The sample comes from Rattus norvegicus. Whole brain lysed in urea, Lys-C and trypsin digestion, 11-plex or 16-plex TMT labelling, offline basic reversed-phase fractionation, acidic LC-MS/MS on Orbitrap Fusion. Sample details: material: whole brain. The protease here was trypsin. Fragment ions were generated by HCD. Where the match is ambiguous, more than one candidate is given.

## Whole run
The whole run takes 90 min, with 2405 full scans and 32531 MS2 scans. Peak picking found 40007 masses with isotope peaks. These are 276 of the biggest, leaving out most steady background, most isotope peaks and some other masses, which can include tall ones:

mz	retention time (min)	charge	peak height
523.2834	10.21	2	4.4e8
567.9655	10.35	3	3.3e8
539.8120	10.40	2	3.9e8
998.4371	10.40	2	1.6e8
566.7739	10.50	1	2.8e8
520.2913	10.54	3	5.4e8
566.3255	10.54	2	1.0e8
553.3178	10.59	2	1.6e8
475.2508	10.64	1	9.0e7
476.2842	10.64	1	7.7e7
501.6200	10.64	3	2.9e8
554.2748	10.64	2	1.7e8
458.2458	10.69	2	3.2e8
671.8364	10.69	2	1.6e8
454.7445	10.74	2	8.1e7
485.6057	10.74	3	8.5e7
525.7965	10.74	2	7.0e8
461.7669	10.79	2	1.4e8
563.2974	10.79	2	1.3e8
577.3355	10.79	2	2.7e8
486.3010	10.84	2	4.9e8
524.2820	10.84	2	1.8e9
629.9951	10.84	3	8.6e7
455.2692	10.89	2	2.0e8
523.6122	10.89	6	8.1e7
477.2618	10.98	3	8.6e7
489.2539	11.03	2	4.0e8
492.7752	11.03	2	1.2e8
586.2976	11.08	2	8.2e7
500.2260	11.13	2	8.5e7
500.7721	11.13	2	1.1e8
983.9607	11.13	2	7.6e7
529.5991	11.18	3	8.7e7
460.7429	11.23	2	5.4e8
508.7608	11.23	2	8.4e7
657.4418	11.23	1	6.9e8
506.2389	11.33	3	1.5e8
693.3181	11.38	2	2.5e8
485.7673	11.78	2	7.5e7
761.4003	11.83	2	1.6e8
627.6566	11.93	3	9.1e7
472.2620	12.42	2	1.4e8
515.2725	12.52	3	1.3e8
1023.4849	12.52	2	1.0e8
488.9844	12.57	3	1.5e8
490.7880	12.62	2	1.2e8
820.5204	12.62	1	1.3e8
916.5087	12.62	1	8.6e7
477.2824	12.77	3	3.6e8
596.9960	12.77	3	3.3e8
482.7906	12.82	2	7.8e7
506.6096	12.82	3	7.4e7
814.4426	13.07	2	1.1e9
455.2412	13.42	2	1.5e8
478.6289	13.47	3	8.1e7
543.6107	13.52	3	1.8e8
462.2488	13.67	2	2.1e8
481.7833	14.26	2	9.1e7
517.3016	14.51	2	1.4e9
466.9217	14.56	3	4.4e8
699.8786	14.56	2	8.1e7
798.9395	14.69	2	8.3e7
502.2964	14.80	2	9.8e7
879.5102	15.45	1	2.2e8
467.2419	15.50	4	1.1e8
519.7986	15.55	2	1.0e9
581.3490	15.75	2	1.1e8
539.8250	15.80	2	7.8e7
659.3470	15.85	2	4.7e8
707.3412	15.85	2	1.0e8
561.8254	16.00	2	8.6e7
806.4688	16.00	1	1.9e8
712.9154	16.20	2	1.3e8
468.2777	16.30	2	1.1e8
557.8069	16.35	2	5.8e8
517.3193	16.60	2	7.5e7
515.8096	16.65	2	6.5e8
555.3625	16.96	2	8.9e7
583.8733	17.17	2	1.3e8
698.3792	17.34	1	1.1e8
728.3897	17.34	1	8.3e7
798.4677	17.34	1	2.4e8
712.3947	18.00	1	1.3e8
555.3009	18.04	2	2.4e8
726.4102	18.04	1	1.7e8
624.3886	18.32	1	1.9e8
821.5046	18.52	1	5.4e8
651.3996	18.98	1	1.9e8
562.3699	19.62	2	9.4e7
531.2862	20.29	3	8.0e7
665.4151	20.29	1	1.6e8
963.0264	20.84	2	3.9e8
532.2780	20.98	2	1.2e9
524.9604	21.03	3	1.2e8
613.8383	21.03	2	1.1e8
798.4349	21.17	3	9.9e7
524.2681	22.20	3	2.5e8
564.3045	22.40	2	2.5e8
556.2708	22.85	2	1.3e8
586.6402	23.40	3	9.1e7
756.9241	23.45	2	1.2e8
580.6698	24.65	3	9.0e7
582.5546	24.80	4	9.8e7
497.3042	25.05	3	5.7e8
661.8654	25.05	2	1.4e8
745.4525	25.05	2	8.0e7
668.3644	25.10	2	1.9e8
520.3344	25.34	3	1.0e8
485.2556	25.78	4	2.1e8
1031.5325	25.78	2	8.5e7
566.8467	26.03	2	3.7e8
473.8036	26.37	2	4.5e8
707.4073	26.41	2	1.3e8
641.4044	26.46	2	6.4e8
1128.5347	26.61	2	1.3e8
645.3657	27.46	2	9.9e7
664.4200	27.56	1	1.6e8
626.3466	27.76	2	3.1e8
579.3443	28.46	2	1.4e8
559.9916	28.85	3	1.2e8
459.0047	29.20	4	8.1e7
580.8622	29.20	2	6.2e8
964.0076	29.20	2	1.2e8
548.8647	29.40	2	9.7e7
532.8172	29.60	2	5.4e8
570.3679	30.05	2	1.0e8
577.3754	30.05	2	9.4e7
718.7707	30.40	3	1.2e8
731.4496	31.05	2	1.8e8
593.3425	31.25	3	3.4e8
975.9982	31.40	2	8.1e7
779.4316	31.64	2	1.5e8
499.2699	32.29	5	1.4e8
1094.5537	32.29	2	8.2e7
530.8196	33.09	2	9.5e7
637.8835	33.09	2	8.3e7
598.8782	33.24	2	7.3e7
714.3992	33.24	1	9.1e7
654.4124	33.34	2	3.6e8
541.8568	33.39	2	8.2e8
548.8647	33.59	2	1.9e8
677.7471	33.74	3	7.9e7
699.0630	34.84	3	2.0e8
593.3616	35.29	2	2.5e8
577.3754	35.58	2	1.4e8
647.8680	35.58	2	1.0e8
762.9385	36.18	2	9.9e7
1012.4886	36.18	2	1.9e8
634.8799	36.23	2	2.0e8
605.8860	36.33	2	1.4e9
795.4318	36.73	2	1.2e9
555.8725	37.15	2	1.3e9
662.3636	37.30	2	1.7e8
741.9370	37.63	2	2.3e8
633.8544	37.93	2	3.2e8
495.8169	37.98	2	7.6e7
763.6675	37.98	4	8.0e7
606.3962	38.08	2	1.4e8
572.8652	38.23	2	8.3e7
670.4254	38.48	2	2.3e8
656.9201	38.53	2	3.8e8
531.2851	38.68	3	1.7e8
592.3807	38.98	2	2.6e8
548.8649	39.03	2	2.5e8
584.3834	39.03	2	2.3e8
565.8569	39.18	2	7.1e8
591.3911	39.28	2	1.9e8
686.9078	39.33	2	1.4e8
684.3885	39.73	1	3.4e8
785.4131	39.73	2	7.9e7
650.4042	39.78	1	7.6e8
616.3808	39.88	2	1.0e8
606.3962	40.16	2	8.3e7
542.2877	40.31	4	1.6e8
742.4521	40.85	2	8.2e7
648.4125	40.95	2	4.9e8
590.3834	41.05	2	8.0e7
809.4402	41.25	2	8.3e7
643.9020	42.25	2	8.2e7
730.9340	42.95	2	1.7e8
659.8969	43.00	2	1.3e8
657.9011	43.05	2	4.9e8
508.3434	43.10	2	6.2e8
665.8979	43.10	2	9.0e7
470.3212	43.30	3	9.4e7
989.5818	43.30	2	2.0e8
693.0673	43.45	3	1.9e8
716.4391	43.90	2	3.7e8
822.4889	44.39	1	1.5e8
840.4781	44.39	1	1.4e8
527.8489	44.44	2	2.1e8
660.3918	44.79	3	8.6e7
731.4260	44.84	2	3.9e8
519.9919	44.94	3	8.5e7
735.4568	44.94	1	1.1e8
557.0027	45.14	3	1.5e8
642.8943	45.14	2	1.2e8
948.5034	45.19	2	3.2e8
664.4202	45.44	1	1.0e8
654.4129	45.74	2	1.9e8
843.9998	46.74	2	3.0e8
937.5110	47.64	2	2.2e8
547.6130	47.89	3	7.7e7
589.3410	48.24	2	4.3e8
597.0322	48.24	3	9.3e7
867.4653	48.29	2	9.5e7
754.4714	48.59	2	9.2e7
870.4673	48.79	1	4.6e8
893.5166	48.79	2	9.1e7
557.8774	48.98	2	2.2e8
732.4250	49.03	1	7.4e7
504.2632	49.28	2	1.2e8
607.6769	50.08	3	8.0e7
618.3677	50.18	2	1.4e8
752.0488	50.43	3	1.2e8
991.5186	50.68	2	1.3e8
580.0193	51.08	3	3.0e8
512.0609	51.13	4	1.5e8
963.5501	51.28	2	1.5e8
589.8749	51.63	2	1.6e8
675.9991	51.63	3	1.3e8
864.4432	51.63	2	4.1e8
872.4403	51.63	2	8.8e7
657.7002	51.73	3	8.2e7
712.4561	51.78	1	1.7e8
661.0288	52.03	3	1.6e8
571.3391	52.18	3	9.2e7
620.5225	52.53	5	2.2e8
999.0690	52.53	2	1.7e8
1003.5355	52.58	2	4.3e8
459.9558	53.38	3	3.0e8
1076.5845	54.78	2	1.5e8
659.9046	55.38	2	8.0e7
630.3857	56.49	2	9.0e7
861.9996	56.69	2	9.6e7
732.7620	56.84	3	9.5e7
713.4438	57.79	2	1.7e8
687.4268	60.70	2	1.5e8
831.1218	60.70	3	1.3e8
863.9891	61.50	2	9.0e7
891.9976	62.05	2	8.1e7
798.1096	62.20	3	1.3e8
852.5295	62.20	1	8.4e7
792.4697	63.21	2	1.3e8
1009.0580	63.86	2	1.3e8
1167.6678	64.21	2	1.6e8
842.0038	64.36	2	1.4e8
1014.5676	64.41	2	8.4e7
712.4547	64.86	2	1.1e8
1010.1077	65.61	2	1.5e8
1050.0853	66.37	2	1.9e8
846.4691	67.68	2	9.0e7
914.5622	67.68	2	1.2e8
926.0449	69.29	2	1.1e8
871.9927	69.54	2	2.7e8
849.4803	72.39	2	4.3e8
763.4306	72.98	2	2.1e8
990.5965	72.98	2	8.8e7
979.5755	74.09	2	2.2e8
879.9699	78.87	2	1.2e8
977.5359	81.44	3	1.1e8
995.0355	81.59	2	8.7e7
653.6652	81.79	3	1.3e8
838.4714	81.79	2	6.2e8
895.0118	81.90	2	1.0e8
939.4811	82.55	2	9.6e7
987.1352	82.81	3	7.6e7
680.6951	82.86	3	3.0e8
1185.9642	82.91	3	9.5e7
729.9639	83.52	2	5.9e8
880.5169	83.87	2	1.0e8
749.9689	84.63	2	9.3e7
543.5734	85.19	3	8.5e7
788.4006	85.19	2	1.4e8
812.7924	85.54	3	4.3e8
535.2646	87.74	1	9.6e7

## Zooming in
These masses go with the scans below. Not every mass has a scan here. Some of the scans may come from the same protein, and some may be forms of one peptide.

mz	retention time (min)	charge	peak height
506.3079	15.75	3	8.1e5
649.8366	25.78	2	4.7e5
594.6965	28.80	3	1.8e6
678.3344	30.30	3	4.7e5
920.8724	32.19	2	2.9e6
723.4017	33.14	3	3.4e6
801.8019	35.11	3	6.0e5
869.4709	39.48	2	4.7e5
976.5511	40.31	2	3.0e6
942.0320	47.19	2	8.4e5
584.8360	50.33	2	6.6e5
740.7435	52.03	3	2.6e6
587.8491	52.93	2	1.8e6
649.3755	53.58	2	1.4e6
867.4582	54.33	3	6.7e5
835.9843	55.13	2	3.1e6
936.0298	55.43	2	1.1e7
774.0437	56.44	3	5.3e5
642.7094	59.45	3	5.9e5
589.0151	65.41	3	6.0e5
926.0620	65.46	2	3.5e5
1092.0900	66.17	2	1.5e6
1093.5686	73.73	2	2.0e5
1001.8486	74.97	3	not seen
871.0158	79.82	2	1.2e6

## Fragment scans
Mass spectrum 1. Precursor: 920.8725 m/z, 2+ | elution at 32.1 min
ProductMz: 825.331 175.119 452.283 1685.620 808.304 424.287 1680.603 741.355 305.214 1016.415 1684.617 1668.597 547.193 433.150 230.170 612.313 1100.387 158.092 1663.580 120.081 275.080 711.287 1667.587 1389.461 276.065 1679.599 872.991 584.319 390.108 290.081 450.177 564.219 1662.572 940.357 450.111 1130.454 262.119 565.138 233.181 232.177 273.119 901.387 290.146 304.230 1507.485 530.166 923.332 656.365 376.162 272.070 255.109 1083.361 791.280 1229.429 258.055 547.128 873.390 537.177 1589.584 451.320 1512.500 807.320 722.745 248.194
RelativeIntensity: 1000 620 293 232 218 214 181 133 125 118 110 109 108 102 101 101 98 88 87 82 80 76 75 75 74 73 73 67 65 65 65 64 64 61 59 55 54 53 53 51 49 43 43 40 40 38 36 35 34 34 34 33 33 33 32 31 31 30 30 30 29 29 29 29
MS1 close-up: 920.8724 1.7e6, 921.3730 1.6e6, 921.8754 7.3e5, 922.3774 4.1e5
Proposed peptides:
1. [+304.2071]-FC[+57.0215]EC[+57.0215]DNFNC[+57.0215]DR 0.99
From: Integrin beta-1 (Itgb1, P49134)
Ions assigned: 825.331 y6, 175.119 y1, 452.283 b1, 808.304 y6-NH3, 424.287 a1, 741.355 b3, 305.214 cleaved tag, 1016.415 b5, 547.193 y4-NH3, 433.150 y3-NH3, 612.313 b2, 1100.387 y8, 158.092 y1-NH3, 120.081 imm. F, 275.080 int(NC[+57.0215]), 711.287 y5, 1389.461 y10, 276.065 int(C[+57.0215]D), 584.319 a2, 390.108 int(C[+57.0215]DN), 290.081 int(C[+57.0215]E), 450.177 y3, 564.219 y4, 940.357 y7, 450.111 int(C[+57.0215]EC[+57.0215]), 1130.454 b6, 262.119 int(NF), 565.138 int(C[+57.0215]EC[+57.0215]D), 273.119 y2-NH3, 901.387 b4, 290.146 y2, 923.332 y7-NH3, 376.162 int(NFN), 272.070 int(C[+57.0215]E-H2O), 1083.361 y8-NH3, 1229.429 y9, 873.390 a4, 537.177 int(C[+57.0215]DNF), 807.320 y6-H2O

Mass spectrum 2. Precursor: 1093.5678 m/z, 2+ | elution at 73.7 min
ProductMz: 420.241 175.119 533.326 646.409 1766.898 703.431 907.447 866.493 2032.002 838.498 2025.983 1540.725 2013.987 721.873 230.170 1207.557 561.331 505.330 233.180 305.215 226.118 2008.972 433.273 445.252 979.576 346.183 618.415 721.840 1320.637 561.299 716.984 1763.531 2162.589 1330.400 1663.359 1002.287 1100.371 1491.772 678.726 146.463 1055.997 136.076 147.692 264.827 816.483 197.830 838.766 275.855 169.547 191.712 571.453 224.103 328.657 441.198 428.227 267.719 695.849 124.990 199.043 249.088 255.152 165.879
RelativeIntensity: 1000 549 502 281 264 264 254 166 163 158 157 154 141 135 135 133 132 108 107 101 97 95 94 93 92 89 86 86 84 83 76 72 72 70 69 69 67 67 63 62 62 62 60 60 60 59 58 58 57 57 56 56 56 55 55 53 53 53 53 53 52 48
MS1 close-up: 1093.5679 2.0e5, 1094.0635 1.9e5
Proposed peptides:
1. [+304.2071]-DLLGYLNGEASTSASIDR 0.99
From: Parafibromin (Cdc73, Q4V8C8)
Ions assigned: 420.241 b1, 175.119 y1, 533.326 b2, 646.409 b3, 1766.898 y17, 703.431 b4, 907.447 y9, 866.493 b5, 838.498 a5, 1540.725 y15, 1207.557 y12, 505.330 a2, 305.215 cleaved tag, 979.576 b6, 618.415 a3, 1320.637 y13, 561.299 y5, 136.076 imm. Y

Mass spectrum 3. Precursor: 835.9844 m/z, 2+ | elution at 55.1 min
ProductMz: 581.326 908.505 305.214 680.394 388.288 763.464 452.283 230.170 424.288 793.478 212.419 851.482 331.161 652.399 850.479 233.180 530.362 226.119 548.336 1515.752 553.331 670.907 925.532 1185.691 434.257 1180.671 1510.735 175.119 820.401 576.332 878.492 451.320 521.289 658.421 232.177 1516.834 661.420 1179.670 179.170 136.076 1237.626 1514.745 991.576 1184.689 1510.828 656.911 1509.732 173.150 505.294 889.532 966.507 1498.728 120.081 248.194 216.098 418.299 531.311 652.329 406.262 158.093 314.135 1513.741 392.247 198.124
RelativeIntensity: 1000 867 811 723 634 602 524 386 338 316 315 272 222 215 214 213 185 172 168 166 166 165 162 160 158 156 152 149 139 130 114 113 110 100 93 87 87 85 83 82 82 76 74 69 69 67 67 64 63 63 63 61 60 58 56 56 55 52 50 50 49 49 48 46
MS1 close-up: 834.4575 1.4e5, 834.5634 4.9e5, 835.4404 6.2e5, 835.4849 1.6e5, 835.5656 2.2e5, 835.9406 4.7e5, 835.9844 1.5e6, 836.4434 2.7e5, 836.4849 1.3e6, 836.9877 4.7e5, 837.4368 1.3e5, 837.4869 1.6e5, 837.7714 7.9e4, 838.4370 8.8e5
Proposed peptides:
1. [+304.2071]-FEVLDK[+304.2071]PQS 0.99
From: ATP synthase peripheral stalk subunit F6, mitochondrial (Atp5pf, P21571)
Ions assigned: 581.326 b2, 908.505 b5, 305.214 cleaved tag, 680.394 b3, 763.464 y4, 452.283 b1, 424.288 a1, 793.478 b4, 331.161 y3, 652.399 a3, 530.362 int(K[+304.2071]P), 226.119 int(PQ), 548.336 int(DK[+304.2071]), 553.331 a2, 670.907 b6 2+, 878.492 y5, 658.421 int(K[+304.2071]PQ), 661.420 int(LDK[+304.2071]), 991.576 y6, 120.081 imm. F, 216.098 y2-H2O, 314.135 y3-NH3, 198.124 int(PQ-CO)

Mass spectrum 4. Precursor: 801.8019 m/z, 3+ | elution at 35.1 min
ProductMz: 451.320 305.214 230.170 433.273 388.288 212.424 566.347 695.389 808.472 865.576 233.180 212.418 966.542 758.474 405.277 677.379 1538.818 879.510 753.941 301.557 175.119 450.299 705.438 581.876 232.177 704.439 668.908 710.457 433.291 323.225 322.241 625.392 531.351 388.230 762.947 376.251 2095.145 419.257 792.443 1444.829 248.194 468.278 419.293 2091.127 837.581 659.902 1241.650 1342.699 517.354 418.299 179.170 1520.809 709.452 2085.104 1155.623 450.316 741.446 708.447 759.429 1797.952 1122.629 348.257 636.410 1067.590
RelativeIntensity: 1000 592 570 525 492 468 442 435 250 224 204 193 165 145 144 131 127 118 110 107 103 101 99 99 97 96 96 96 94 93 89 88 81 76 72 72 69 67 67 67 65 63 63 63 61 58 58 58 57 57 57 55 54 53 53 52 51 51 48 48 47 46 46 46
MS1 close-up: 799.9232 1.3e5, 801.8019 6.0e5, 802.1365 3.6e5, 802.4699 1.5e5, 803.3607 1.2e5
Proposed peptides:
1. [+304.2071]-QK[+304.2071]PVTSSTSALEDK[+304.2071] 0.99
From: ZFP92 zinc finger protein (Zfp92, A0ABK0LCL6)
Ions assigned: 451.320 y1, 305.214 cleaved tag, 433.273 b1, 566.347 y2, 695.389 y3, 808.472 y4, 865.576 b2, 966.542 y6, 405.277 a1, 677.379 y3-H2O, 1538.818 y12, 879.510 y5, 753.941 b9-H2O 2+, 581.876 b5 2+, 668.908 b7 2+, 433.291 b2 2+, 625.392 b6 2+, 531.351 b4 2+, 762.947 b9 2+, 837.581 a2, 659.902 b7-H2O 2+, 1241.650 y9, 1342.699 y10, 1520.809 y12-H2O, 1067.590 y7

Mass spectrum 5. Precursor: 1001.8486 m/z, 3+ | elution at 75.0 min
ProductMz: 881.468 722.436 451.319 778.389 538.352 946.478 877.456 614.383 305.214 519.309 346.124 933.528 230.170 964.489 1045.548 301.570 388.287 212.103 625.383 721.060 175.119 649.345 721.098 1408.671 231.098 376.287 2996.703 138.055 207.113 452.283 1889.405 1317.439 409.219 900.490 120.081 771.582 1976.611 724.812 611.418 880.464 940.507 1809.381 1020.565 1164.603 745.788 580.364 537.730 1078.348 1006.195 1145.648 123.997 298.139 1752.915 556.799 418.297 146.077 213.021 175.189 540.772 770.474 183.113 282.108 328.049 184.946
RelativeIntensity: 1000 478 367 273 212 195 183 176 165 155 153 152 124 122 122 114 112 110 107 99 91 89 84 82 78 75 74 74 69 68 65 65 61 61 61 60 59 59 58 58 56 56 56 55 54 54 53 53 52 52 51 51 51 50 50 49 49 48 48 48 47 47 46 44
Proposed peptides:
1. [+304.2071]-SQEEVSVTEDISFLDSPNPSSK[+304.2071] 0.99
From: Protein sel-1 homolog 1 (Sel1l, Q80Z70)
Ions assigned: 722.436 y4, 451.319 y1, 778.389 b4, 538.352 y2, 946.478 b6-H2O, 877.456 b5, 305.214 cleaved tag, 346.124 int(TED), 933.528 y6, 964.489 b6, 1045.548 b7-H2O, 625.383 y3, 649.345 b3, 1408.671 b10, 120.081 imm. F, 1020.565 y7, 1164.603 b8

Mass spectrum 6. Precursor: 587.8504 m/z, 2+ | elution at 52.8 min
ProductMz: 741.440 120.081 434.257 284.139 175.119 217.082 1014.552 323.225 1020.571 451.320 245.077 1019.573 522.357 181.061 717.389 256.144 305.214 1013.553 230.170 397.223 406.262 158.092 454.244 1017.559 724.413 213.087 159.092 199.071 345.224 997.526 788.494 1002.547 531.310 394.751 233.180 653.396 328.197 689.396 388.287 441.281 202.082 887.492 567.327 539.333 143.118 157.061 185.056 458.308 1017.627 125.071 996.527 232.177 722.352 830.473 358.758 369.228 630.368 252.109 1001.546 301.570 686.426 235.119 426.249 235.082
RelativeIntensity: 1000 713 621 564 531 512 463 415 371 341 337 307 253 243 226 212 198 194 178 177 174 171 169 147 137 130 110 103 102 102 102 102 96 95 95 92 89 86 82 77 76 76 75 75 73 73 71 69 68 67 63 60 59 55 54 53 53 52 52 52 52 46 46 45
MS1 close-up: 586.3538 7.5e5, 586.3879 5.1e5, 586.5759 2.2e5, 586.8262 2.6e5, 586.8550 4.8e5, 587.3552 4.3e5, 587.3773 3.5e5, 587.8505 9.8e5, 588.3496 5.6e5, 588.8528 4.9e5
Proposed peptides:
1. [+304.2071]-EPWIGLR 0.98
From: C-type lectin domain family 2 member L (Clec2l, Q0ZCA7)
Ions assigned: 741.440 y6, 434.257 b1, 175.119 y1, 717.389 b3, 305.214 cleaved tag, 397.223 int(PWI), 406.262 a1, 158.092 y1-NH3, 454.244 int(PWIG), 724.413 y6-NH3, 159.092 imm. W, 345.224 y3, 531.310 b2, 328.197 y3-NH3, 689.396 a3, 441.281 y4-NH3, 887.492 b5, 567.327 int(PWIGL), 458.308 y4, 830.473 b4

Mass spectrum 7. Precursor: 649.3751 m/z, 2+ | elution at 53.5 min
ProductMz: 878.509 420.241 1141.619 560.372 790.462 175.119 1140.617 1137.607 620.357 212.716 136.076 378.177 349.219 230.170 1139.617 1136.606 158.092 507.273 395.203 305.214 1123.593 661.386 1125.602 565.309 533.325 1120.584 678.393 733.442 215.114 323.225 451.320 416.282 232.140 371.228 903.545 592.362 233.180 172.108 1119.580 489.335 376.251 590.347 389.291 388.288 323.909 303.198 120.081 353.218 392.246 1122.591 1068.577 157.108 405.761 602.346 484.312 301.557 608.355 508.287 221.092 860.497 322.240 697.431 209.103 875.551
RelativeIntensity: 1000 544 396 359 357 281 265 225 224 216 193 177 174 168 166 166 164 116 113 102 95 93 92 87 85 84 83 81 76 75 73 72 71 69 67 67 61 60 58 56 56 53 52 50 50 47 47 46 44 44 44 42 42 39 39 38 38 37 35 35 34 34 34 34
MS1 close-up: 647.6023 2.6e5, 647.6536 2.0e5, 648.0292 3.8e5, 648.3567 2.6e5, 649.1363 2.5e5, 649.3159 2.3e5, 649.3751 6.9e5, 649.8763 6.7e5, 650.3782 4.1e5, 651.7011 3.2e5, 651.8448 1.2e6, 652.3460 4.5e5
Proposed peptides:
1. [+304.2071]-DSLLGIYGR 0.99
From: a variant or close relative of Teneurin transmembrane protein 4 (Tenm4, A0ABK0LJN5)
Ions assigned: 878.509 y8, 420.241 b1, 790.462 b5, 175.119 y1, 620.357 b3, 136.076 imm. Y, 378.177 y3-NH3, 158.092 y1-NH3, 507.273 b2, 395.203 y3, 305.214 cleaved tag, 565.309 y5, 678.393 y6, 733.442 b4, 215.114 y2-NH3, 232.140 y2, 371.228 int(SLLG), 903.545 b6, 592.362 a3, 392.246 a1, 157.108 y1-H2O, 602.346 b3-H2O, 508.287 y4, 221.092 int(YG), 860.497 y8-H2O, 875.551 a6

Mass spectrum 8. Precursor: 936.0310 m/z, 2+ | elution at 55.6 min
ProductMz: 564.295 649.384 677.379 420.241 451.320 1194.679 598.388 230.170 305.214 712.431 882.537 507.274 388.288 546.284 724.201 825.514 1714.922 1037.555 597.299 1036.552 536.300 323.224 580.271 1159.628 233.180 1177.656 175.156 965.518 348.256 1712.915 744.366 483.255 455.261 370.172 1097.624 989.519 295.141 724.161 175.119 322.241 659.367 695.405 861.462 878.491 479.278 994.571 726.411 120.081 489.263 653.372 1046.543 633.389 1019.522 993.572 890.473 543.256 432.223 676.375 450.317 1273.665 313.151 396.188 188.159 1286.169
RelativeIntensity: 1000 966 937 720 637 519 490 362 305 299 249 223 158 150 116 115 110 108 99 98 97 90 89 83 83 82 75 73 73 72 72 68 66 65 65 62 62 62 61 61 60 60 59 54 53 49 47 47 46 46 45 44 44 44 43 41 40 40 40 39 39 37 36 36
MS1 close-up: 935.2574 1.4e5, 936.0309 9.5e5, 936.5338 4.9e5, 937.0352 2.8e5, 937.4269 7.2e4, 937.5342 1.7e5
Proposed peptides:
1. [+304.2071]-DSGLPSQGLNFK[+304.2071] 0.99
From: Disks large homolog 1 (Dlg1, Q62696)
Ions assigned: 564.295 b3, 649.384 a4, 677.379 b4, 420.241 b1, 451.320 y1, 1194.679 y8, 598.388 y2, 305.214 cleaved tag, 712.431 y3, 882.537 y5, 507.274 b2, 546.284 b3-H2O, 825.514 y4, 597.299 int(PSQGLN), 536.300 a3, 1159.628 b9, 1177.656 y8-NH3, 483.255 int(PSQGL), 370.172 int(PSQG), 1097.624 y7, 989.519 b7, 295.141 int(PSQ-H2O), 659.367 b4-H2O, 695.405 y3-NH3, 861.462 b6, 479.278 a2, 994.571 y6-NH3 isotope, 726.411 y11 2+, 120.081 imm. F, 489.263 b2-H2O, 1046.543 b8, 993.572 y6-NH3, 432.223 int(GLNF), 1273.665 b10, 313.151 int(PSQ)

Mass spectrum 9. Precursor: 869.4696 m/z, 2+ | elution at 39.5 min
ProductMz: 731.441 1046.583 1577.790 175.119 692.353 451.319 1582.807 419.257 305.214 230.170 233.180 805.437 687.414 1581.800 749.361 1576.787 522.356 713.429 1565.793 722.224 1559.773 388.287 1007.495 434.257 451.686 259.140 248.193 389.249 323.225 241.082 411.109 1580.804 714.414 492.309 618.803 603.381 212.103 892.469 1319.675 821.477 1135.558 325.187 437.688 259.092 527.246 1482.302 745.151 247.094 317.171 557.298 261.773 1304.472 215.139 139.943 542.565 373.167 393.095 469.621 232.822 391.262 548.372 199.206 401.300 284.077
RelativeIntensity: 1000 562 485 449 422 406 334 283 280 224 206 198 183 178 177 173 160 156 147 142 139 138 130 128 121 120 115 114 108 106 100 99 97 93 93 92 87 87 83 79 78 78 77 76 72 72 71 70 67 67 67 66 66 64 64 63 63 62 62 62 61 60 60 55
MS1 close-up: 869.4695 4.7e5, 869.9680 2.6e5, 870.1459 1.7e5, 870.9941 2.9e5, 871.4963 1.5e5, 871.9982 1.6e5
Proposed peptides:
1. [+304.2071]-NTGDLSDQTLITR 0.99
From: Coiled-coil domain-containing protein 8 (Ccdc8, P62521)
Ions assigned: 731.441 y6, 1046.583 y9, 175.119 y1, 692.353 b4, 419.257 b1, 305.214 cleaved tag, 805.437 b5, 713.429 y6-H2O, 1007.495 b7, 259.140 y2-NH3, 389.249 y3, 714.414 y6-NH3, 492.309 a2, 603.381 y5, 892.469 b6, 1319.675 y12, 1135.558 b8, 215.139 int(TL), 391.262 a1

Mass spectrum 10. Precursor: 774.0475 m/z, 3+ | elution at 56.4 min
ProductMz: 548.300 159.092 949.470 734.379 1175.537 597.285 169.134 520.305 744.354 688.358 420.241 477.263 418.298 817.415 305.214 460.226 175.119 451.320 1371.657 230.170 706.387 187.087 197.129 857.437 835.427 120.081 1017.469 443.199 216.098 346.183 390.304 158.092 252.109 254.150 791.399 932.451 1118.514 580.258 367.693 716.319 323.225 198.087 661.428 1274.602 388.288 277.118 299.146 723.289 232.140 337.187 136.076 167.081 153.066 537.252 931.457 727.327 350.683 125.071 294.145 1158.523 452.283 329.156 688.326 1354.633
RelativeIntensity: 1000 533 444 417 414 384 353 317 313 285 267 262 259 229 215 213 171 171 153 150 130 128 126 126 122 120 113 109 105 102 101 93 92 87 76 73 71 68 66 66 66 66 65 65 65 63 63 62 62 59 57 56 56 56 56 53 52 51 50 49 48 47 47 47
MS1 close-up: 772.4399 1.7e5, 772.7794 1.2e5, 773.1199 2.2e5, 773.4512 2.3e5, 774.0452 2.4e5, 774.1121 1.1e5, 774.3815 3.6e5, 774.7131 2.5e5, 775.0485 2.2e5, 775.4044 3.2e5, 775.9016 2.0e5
Proposed peptides:
1. [+304.2071]-DGAWTNPVGTC[+57.0215]LFHNNGR 0.99
From: HECT domain E3 ubiquitin protein ligase 4 (Hectd4, A0A8I5ZZM0)
Ions assigned: 548.300 b3, 159.092 imm. W, 949.470 b6, 734.379 b4, 1175.537 y10, 597.285 y5, 169.134 int(PV-CO), 520.305 a3, 744.354 y6, 420.241 b1, 477.263 b2, 817.415 b5-H2O, 305.214 cleaved tag, 460.226 y4, 175.119 y1, 1371.657 y12, 706.387 a4, 197.129 int(PV), 857.437 y7, 835.427 b5, 120.081 imm. F, 1017.469 y8, 443.199 y4-NH3, 216.098 int(TN), 346.183 y3, 158.092 y1-NH3, 252.109 int(HN), 254.150 int(PVG), 932.451 b6-NH3, 1118.514 y9, 580.258 y5-NH3, 198.087 int(TN-H2O), 1274.602 y11, 299.146 y5 2+, 232.140 y2, 931.457 b6-H2O, 727.327 y6-NH3, 329.156 y3-NH3, 1354.633 y12-NH3

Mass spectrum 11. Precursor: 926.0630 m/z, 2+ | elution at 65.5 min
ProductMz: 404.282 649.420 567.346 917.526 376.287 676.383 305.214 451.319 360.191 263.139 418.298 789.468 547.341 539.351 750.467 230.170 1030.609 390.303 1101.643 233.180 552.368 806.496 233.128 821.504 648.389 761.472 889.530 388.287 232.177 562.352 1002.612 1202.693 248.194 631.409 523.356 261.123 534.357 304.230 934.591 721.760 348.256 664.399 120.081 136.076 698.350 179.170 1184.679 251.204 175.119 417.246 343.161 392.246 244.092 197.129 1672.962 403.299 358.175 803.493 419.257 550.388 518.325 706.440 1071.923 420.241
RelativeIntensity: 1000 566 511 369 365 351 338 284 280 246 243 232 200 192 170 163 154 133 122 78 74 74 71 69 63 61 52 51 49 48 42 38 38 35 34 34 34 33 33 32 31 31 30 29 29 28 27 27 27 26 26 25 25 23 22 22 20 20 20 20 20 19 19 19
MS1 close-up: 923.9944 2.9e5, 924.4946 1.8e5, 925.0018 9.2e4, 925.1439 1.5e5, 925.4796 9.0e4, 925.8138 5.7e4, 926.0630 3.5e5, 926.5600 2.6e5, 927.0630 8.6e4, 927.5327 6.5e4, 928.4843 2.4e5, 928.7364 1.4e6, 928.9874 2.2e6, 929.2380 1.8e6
Proposed peptides:
1. [+304.2071]-LEELQLATPTK[+304.2071] 0.90
From: Myotubularin (Mtm1, Q6AXQ4)
Ions assigned: 649.420 y3, 917.526 b5, 676.383 b3, 305.214 cleaved tag, 451.319 y1, 418.298 b1, 789.468 b4, 547.341 b2, 750.467 y4, 1030.609 b6, 390.303 a1, 1101.643 b7, 552.368 y2, 821.504 y5, 648.389 a3, 761.472 a4, 889.530 a5, 1002.612 a6, 1202.693 b8, 631.409 y3-H2O, 534.357 y2-H2O, 934.591 y6, 1184.679 b8-H2O, 803.493 y5-H2O

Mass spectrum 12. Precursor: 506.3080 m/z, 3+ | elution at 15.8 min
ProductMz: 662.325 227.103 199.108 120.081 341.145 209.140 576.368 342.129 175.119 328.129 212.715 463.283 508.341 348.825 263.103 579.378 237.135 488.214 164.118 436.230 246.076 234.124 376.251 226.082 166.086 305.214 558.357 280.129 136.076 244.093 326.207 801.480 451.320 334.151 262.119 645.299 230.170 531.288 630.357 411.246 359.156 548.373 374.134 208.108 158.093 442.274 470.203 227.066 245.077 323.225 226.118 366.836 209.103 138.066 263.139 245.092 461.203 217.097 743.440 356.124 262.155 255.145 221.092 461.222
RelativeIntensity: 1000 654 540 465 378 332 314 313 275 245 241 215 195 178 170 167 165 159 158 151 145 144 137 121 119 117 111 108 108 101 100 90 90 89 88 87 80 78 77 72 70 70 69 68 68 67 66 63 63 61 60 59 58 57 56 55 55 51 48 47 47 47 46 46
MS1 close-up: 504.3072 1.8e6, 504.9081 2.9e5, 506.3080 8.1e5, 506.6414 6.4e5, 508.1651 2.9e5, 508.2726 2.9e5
Proposed peptides:
1. [+304.2071]-ASLPQHAGK[+304.2071] 0.90
From: Nucleolar and coiled-body phosphoprotein 1 (Nolc1, P41777)
Ions assigned: 576.368 b3, 463.283 b2, 508.341 y2, 579.378 y3, 376.251 b1, 305.214 cleaved tag, 558.357 b3-H2O, 801.480 b5, 451.320 y1, 548.373 a3

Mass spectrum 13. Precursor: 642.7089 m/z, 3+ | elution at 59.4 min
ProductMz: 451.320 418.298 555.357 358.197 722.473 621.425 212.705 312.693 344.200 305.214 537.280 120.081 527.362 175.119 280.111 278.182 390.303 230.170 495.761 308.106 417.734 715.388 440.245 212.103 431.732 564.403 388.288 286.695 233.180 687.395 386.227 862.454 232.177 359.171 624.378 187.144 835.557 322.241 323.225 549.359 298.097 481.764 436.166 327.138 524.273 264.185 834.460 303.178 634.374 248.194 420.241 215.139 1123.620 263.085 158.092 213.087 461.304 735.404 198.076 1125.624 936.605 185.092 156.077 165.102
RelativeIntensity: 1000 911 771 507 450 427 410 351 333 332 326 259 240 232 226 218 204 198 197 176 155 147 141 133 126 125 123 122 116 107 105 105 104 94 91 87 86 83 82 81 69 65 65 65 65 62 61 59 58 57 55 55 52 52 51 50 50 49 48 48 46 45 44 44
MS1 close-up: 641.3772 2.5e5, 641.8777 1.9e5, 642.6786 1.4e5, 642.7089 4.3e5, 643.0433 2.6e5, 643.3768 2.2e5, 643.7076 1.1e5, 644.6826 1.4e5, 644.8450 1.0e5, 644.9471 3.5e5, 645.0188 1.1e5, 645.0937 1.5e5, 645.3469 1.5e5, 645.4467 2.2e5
Proposed peptides:
1. [+304.2071]-LHC[+57.0215]FQTLTGIK[+304.2071] 0.99
From: Trafficking protein particle complex subunit 4 (Trappc4, Q69BT7)
Ions assigned: 451.320 y1, 418.298 b1, 555.357 b2, 358.197 b3 2+, 722.473 y4, 621.425 y3, 305.214 cleaved tag, 537.280 b6-H2O 2+, 120.081 imm. F, 527.362 a2, 280.111 int(C[+57.0215]F-CO), 278.182 b2 2+, 390.303 a1, 495.761 b5 2+, 308.106 int(C[+57.0215]F), 715.388 b3, 431.732 b4 2+, 564.403 y2, 687.395 a3, 862.454 b4, 187.144 int(TL-CO), 835.557 y5, 298.097 int(HC[+57.0215]), 436.166 int(C[+57.0215]FQ), 834.460 a4, 215.139 int(TL), 936.605 y6

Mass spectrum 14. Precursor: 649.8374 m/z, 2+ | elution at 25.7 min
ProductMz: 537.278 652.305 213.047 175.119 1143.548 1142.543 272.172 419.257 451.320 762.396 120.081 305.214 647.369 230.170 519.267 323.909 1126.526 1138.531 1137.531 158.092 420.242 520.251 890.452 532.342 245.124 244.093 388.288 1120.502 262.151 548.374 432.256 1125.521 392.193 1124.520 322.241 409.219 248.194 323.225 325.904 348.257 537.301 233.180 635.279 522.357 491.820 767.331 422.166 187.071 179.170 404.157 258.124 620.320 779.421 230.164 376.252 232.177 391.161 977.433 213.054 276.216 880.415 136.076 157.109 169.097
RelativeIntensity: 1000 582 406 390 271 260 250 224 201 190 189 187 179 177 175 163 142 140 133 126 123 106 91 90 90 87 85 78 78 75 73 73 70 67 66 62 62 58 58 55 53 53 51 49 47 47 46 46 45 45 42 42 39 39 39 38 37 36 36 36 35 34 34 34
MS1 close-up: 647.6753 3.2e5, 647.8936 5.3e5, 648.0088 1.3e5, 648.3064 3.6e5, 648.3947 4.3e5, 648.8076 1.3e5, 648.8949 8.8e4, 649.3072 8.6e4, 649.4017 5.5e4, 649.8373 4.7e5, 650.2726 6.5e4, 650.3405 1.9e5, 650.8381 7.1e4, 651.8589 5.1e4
Proposed peptides:
1. [+304.2071]-NLDDQFSR 0.99
From: Raftlin lipid raft linker 1 (Rftn1, A0ABK0M184)
Ions assigned: 537.278 y4, 652.305 y5, 175.119 y1, 419.257 b1, 762.396 b4, 120.081 imm. F, 305.214 cleaved tag, 647.369 b3, 519.267 y4-H2O, 158.092 y1-NH3, 520.251 y4-NH3, 890.452 b5, 532.342 b2, 245.124 y2-NH3, 244.093 int(DQ), 262.151 y2, 392.193 y3-NH3, 409.219 y3, 635.279 y5-NH3, 767.331 y6, 391.161 int(DQF), 880.415 y7, 157.109 y1-H2O

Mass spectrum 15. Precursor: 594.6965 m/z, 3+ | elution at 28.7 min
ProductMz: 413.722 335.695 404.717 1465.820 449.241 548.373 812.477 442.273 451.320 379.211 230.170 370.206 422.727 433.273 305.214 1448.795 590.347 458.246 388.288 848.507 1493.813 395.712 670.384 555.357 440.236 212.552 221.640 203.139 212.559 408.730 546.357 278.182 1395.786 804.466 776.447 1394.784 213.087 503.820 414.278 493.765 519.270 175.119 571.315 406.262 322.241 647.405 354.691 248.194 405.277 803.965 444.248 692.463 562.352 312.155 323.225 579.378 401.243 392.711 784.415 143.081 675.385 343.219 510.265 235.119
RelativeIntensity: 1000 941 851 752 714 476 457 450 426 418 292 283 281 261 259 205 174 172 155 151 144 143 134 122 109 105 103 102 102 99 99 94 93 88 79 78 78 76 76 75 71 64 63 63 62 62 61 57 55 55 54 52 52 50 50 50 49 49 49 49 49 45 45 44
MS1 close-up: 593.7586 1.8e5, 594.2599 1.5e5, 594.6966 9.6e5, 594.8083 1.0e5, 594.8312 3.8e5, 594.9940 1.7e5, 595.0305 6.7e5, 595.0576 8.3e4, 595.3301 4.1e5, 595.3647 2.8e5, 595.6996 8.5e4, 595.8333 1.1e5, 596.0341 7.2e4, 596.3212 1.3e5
Proposed peptides:
1. [+304.2071]-QLTEGTRLQK[+304.2071] 0.90
From: Myc box-dependent-interacting protein 1 (Bin1, O08839)
Ions assigned: 451.320 y1, 433.273 b1, 305.214 cleaved tag, 546.357 b2, 776.447 b4, 503.820 y6 2+, 647.405 b3, 405.277 a1, 692.463 y3, 562.352 y2-NH3, 579.378 y2

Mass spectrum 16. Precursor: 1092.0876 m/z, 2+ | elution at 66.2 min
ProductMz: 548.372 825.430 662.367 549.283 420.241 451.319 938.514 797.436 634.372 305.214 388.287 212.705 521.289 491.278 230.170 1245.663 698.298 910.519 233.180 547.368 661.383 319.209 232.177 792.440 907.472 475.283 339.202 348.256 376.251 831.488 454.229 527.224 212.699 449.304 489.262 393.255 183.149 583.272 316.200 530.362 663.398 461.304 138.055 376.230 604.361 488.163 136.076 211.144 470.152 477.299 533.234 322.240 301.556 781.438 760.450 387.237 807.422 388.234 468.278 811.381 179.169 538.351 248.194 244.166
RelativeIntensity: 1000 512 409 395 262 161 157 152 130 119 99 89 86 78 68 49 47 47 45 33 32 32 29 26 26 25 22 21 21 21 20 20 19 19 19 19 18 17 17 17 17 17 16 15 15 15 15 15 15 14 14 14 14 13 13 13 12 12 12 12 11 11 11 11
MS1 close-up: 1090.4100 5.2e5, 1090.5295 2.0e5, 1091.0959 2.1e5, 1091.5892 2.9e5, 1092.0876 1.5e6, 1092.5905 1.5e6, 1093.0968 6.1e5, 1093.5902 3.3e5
Proposed peptides:
1. [+304.2071]-DEIYIPLQDEDPK[+304.2071] 0.99
From: HECT domain E3 ubiquitin protein ligase 4 (Hectd4, A0A8I5ZZM0)
Ions assigned: 548.372 y2, 825.430 b4, 662.367 b3, 549.283 b2, 420.241 b1, 451.319 y1, 938.514 b5, 797.436 a4, 634.372 a3, 305.214 cleaved tag, 521.289 a2, 1245.663 y8, 698.298 int(PLQDED), 910.519 a5, 792.440 y4, 907.472 y5, 339.202 int(PLQ), 454.229 int(PLQD), 183.149 int(IP-CO), 583.272 int(PLQDE), 530.362 y2-H2O, 663.398 y3, 488.163 int(QDED), 136.076 imm. Y, 211.144 int(IP), 807.422 b4-H2O

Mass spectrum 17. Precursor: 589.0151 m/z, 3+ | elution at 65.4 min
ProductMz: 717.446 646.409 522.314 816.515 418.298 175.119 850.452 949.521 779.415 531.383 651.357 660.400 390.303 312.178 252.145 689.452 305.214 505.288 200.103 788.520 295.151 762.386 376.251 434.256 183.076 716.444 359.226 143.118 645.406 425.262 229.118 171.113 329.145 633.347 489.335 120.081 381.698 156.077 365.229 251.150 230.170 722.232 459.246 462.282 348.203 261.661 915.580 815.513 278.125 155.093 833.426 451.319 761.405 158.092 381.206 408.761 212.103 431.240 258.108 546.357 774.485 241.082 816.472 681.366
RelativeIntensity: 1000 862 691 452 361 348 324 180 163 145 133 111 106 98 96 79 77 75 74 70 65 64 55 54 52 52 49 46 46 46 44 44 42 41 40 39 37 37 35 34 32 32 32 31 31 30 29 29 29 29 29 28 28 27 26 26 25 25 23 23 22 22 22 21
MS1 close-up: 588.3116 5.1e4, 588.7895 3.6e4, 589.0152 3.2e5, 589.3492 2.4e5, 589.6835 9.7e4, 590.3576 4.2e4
Proposed peptides:
1. [+304.2071]-ILDAVVAQEPLHR 0.99
From: 116 kDa U5 small nuclear ribonucleoprotein component (Eftud2, F1LM66)
Ions assigned: 717.446 b4, 646.409 b3, 522.314 y4, 816.515 b5, 418.298 b1, 175.119 y1, 850.452 y7, 949.521 y8, 779.415 y6, 531.383 b2, 651.357 y5, 390.303 a1, 312.178 y2, 689.452 a4, 305.214 cleaved tag, 505.288 y4-NH3, 200.103 int(AQ), 788.520 a5, 295.151 y2-NH3, 762.386 y6-NH3, 143.118 int(AV-CO), 425.262 y3, 229.118 int(LD), 171.113 int(AV), 329.145 int(AQE), 633.347 y5-H2O, 381.698 y6-NH3 2+, 251.150 int(LH), 348.203 int(PLH), 261.661 y4 2+, 915.580 b6, 833.426 y7-NH3, 761.405 y6-H2O, 158.092 y1-NH3, 381.206 y6-H2O 2+, 258.108 int(QE)

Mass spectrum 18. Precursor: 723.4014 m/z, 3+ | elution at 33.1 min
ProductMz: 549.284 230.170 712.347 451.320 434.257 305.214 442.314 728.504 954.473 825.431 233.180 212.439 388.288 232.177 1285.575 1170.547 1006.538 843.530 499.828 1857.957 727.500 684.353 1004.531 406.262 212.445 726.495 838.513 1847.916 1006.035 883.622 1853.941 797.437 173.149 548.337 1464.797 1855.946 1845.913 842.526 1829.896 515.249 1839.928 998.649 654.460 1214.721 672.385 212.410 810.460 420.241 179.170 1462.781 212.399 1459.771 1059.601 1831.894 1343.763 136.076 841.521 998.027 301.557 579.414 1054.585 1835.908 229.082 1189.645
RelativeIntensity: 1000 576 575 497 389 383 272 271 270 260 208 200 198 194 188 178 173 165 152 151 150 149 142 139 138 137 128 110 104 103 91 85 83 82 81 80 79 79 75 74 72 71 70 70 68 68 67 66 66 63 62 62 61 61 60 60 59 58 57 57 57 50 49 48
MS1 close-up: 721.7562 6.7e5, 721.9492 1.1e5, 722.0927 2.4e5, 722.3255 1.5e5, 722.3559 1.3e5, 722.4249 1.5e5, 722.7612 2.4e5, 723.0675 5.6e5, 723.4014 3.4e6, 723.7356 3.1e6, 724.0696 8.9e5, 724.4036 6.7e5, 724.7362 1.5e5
Proposed peptides:
1. [+304.2071]-EDYIETDDK[+304.2071]K[+304.2071] 0.99
From: Serine/threonine-protein kinase LMTK2 (Lmtk2, D3ZBH5)
Ions assigned: 549.284 b2, 712.347 b3, 451.320 y1, 434.257 b1, 305.214 cleaved tag, 442.314 y2 2+, 954.473 b5, 825.431 b4, 1285.575 b8, 1170.547 b7, 499.828 y3 2+, 684.353 a3, 406.262 a1, 883.622 y2, 797.437 a4, 548.337 y4-H2O 2+, 998.649 y3, 1214.721 y5, 672.385 y6 2+, 810.460 y8 2+, 1343.763 y6, 136.076 imm. Y

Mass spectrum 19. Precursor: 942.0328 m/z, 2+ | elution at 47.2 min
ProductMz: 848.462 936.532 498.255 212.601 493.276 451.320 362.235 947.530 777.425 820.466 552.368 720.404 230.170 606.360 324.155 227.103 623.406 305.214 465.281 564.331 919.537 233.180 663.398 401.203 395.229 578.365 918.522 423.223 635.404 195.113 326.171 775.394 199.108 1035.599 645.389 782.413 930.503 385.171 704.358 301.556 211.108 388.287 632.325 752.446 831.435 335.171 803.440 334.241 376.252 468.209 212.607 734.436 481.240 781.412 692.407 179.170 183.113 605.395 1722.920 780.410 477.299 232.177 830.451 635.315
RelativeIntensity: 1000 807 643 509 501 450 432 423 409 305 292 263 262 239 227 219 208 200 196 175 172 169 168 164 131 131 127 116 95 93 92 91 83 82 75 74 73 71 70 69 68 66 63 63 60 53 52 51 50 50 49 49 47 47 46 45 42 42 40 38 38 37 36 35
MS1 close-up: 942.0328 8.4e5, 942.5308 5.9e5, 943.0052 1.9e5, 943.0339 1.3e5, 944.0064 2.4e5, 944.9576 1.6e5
Proposed peptides:
1. [+304.2071]-GMLNGAVPSEATK[+304.2071] 0.99
From: Isoform 2 of Sodium- and chloride-dependent glycine transporter 1 (Slc6a9, P28572-1)
Ions assigned: 848.462 b6, 936.532 y6, 493.276 b2, 451.320 y1, 362.235 b1, 947.530 b7, 777.425 b5, 820.466 a6, 552.368 y2, 720.404 b4, 606.360 b3, 623.406 y3, 305.214 cleaved tag, 465.281 a2, 919.537 a7, 578.365 a3, 918.522 y6-H2O, 1035.599 y7, 930.503 b7-NH3, 385.171 int(PSEA), 752.446 y4, 831.435 b6-NH3, 334.241 a1, 734.436 y4-H2O, 692.407 a4, 605.395 y3-H2O, 830.451 b6-H2O

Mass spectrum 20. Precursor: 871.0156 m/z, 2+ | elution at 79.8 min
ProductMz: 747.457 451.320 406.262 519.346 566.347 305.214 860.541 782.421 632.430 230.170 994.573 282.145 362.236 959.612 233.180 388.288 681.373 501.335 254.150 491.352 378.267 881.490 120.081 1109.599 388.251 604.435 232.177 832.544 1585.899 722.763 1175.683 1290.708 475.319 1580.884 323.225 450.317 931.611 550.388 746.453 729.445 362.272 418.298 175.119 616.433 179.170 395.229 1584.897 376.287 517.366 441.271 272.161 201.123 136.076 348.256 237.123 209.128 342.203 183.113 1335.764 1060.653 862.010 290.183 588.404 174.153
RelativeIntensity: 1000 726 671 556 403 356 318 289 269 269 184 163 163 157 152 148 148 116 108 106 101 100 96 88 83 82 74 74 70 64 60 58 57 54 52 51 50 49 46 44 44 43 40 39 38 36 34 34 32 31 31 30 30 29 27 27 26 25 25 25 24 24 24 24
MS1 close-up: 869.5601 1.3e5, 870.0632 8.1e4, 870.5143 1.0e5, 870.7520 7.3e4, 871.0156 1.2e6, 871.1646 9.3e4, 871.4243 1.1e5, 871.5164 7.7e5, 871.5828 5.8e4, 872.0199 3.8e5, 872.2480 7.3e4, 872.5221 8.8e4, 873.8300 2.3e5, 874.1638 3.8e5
Proposed peptides:
1. [+304.2071]-TLIDLVTDDK[+304.2071] 0.99
From: Zinc finger E-box binding homeobox 2 (Zeb2, A0A8I6GES1)
Ions assigned: 747.457 b4, 451.320 y1, 406.262 b1, 519.346 b2, 566.347 y2, 305.214 cleaved tag, 860.541 b5, 782.421 y4, 632.430 b3, 994.573 y6, 959.612 b6, 681.373 y3, 501.335 b2-H2O, 491.352 a2, 378.267 a1, 881.490 y5, 1109.599 y7, 604.435 a3, 832.544 a5, 1175.683 b8, 1290.708 b9, 931.611 a6, 729.445 b4-H2O, 441.271 int(IDLV), 201.123 int(VT), 342.203 int(LID), 183.113 int(VT-H2O), 1335.764 y9, 1060.653 b7, 862.010 precursor-H2O 2+

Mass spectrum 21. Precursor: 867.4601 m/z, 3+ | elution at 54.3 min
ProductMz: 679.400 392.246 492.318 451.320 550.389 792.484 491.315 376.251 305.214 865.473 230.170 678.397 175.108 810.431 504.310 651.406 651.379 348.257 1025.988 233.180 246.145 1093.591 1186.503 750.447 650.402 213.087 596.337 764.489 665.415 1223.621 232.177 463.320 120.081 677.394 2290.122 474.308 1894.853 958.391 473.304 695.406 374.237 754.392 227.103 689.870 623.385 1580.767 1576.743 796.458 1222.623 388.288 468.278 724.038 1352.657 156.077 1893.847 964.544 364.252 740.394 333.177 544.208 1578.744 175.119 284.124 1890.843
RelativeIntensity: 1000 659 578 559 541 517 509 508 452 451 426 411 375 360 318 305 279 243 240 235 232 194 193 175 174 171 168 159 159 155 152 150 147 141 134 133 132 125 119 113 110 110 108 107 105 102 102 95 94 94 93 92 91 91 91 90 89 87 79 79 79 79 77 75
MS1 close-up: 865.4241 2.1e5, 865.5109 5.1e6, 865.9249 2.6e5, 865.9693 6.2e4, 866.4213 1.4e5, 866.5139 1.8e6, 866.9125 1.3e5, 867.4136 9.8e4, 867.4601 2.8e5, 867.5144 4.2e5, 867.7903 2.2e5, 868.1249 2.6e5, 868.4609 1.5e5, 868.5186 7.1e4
Proposed peptides:
1. [+304.2071]-AQFVDVEEREPEAMDVK[+304.2071] 0.90
From: Teneurin transmembrane protein 4 (Tenm4, A0ABK0LJN5)
Ions assigned: 451.320 y1, 550.389 y2, 376.251 b1, 305.214 cleaved tag, 865.473 b5, 504.310 b2, 651.379 b3, 348.257 a1, 1025.988 b15 2+, 1093.591 b7, 750.447 b4, 665.415 y3, 120.081 imm. F, 754.392 b10 2+, 689.870 b9 2+, 623.385 a3, 796.458 y4, 1222.623 b8, 964.544 b6, 544.208 int(PEAMD)

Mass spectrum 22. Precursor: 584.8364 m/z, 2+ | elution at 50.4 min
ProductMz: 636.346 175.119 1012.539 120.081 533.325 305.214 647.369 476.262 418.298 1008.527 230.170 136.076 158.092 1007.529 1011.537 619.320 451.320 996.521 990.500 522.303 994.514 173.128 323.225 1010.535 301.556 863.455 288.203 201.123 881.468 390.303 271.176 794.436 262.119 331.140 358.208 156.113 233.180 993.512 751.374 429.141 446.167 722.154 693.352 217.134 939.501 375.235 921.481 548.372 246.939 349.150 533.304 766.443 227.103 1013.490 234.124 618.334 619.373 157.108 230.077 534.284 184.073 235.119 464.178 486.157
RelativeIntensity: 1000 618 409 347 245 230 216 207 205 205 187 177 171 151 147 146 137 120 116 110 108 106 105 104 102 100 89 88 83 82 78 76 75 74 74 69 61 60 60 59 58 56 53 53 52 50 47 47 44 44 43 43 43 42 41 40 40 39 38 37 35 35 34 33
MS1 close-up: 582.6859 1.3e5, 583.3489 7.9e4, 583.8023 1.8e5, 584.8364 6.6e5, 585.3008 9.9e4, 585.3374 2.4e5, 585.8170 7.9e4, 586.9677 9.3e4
Proposed peptides:
1. [+304.2071]-LDNFSLR 0.99
From: Tyrosine-protein kinase Mer (Mertk, P57097)
Ions assigned: 636.346 y5, 175.119 y1, 120.081 imm. F, 533.325 b2, 305.214 cleaved tag, 647.369 b3, 418.298 b1, 158.092 y1-NH3, 619.320 y5-NH3, 522.303 y4, 173.128 int(SL-CO), 863.455 b5-H2O, 288.203 y2, 201.123 int(SL), 881.468 b5, 390.303 a1, 271.176 y2-NH3, 794.436 b4, 262.119 int(NF), 331.140 int(NFS-H2O), 358.208 y3-NH3, 751.374 y6, 375.235 y3, 349.150 int(NFS), 766.443 a4, 234.124 int(NF-CO), 618.334 y5-H2O, 619.373 a3, 157.108 y1-H2O, 230.077 int(DN), 464.178 int(DNFS)

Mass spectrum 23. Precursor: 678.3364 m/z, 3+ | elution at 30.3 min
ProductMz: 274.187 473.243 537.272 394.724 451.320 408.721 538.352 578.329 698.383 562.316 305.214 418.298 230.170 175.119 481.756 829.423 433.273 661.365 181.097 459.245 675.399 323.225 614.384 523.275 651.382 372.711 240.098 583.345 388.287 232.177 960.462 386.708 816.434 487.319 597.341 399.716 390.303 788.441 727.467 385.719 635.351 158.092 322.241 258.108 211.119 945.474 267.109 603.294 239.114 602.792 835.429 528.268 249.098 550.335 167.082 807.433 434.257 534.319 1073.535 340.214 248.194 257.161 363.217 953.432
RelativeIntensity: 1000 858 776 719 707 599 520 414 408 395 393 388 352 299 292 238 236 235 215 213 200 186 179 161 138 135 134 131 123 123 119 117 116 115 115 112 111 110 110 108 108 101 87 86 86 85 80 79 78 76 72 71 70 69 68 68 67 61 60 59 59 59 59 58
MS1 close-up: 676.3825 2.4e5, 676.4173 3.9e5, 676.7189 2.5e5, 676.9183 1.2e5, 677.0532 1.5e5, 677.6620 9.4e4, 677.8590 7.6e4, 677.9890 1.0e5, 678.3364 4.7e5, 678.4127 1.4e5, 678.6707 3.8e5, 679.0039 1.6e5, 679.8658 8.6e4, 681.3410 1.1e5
Proposed peptides:
1. [+304.2071]-LC[+57.0215]THEQMMC[+57.0215]SK[+304.2071] 0.99
From: Cochlin (Coch, A0ABK0LJ20)
Ions assigned: 473.243 b5 2+, 537.272 b6 2+, 451.320 y1, 408.721 b4 2+, 538.352 y2, 578.329 b2, 698.383 y3, 305.214 cleaved tag, 418.298 b1, 829.423 y4, 661.365 b3-H2O, 651.382 a3, 240.098 int(EQ-H2O), 960.462 y5, 816.434 b4, 399.716 b4-H2O 2+, 390.303 a1, 788.441 a4, 258.108 int(EQ), 211.119 int(TH-CO), 945.474 b5, 267.109 int(HE), 603.294 b7 2+ isotope, 239.114 int(TH), 602.792 b7 2+, 528.268 b6-H2O 2+, 249.098 int(HE-H2O), 550.335 a2, 1073.535 b6

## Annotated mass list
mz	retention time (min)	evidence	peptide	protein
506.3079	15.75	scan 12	[+304.2071]-ASLPQHAGK[+304.2071]	Nolc1
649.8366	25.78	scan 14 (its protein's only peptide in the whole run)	[+304.2071]-NLDDQFSR	Rftn1 (rests on one peptide)
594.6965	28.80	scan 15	[+304.2071]-QLTEGTRLQK[+304.2071]	Bin1
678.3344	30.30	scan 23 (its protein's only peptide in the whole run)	[+304.2071]-LC[+57.0215]THEQMMC[+57.0215]SK[+304.2071]	Coch (rests on one peptide)
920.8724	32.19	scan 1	[+304.2071]-FC[+57.0215]EC[+57.0215]DNFNC[+57.0215]DR	Itgb1
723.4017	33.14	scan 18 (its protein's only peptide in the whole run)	[+304.2071]-EDYIETDDK[+304.2071]K[+304.2071]	Lmtk2 (rests on one peptide)
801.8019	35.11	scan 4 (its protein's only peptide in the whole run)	[+304.2071]-QK[+304.2071]PVTSSTSALEDK[+304.2071]	Zfp92 (rests on one peptide)
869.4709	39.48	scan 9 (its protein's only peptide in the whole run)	[+304.2071]-NTGDLSDQTLITR	Ccdc8 (rests on one peptide)
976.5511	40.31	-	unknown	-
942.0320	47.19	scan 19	[+304.2071]-GMLNGAVPSEATK[+304.2071]	Slc6a9
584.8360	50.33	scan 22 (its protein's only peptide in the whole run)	[+304.2071]-LDNFSLR	Mertk (rests on one peptide)
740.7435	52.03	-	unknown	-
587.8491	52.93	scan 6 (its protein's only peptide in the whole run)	[+304.2071]-EPWIGLR	Clec2l (rests on one peptide)
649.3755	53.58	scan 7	[+304.2071]-DSLLGIYGR	a variant or close relative of Tenm4
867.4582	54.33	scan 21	[+304.2071]-AQFVDVEEREPEAMDVK[+304.2071]	Tenm4
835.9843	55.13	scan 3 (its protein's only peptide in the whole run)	[+304.2071]-FEVLDK[+304.2071]PQS	Atp5pf (rests on one peptide)
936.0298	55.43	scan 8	[+304.2071]-DSGLPSQGLNFK[+304.2071]	Dlg1
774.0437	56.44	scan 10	[+304.2071]-DGAWTNPVGTC[+57.0215]LFHNNGR	Hectd4
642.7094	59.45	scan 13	[+304.2071]-LHC[+57.0215]FQTLTGIK[+304.2071]	Trappc4
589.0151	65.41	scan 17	[+304.2071]-ILDAVVAQEPLHR	Eftud2
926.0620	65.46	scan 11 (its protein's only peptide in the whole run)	[+304.2071]-LEELQLATPTK[+304.2071]	Mtm1 (rests on one peptide)
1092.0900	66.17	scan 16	[+304.2071]-DEIYIPLQDEDPK[+304.2071]	Hectd4
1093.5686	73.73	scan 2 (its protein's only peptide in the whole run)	[+304.2071]-DLLGYLNGEASTSASIDR	Cdc73 (rests on one peptide)
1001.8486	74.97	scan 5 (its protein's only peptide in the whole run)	[+304.2071]-SQEEVSVTEDISFLDSPNPSSK[+304.2071]	Sel1l (rests on one peptide)
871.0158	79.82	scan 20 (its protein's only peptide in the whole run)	[+304.2071]-TLIDLVTDDK[+304.2071]	Zeb2 (rests on one peptide)

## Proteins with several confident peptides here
- Scans 7 and 21: 2 peptides of Teneurin transmembrane protein 4 (Tenm4, A0ABK0LJN5) or of its close relatives.
- Scans 10 and 16: 2 peptides of HECT domain E3 ubiquitin protein ligase 4 (Hectd4, A0A8I5ZZM0). These scans cover residues 2537-2554 and 3519-3531 of its 4506 residues.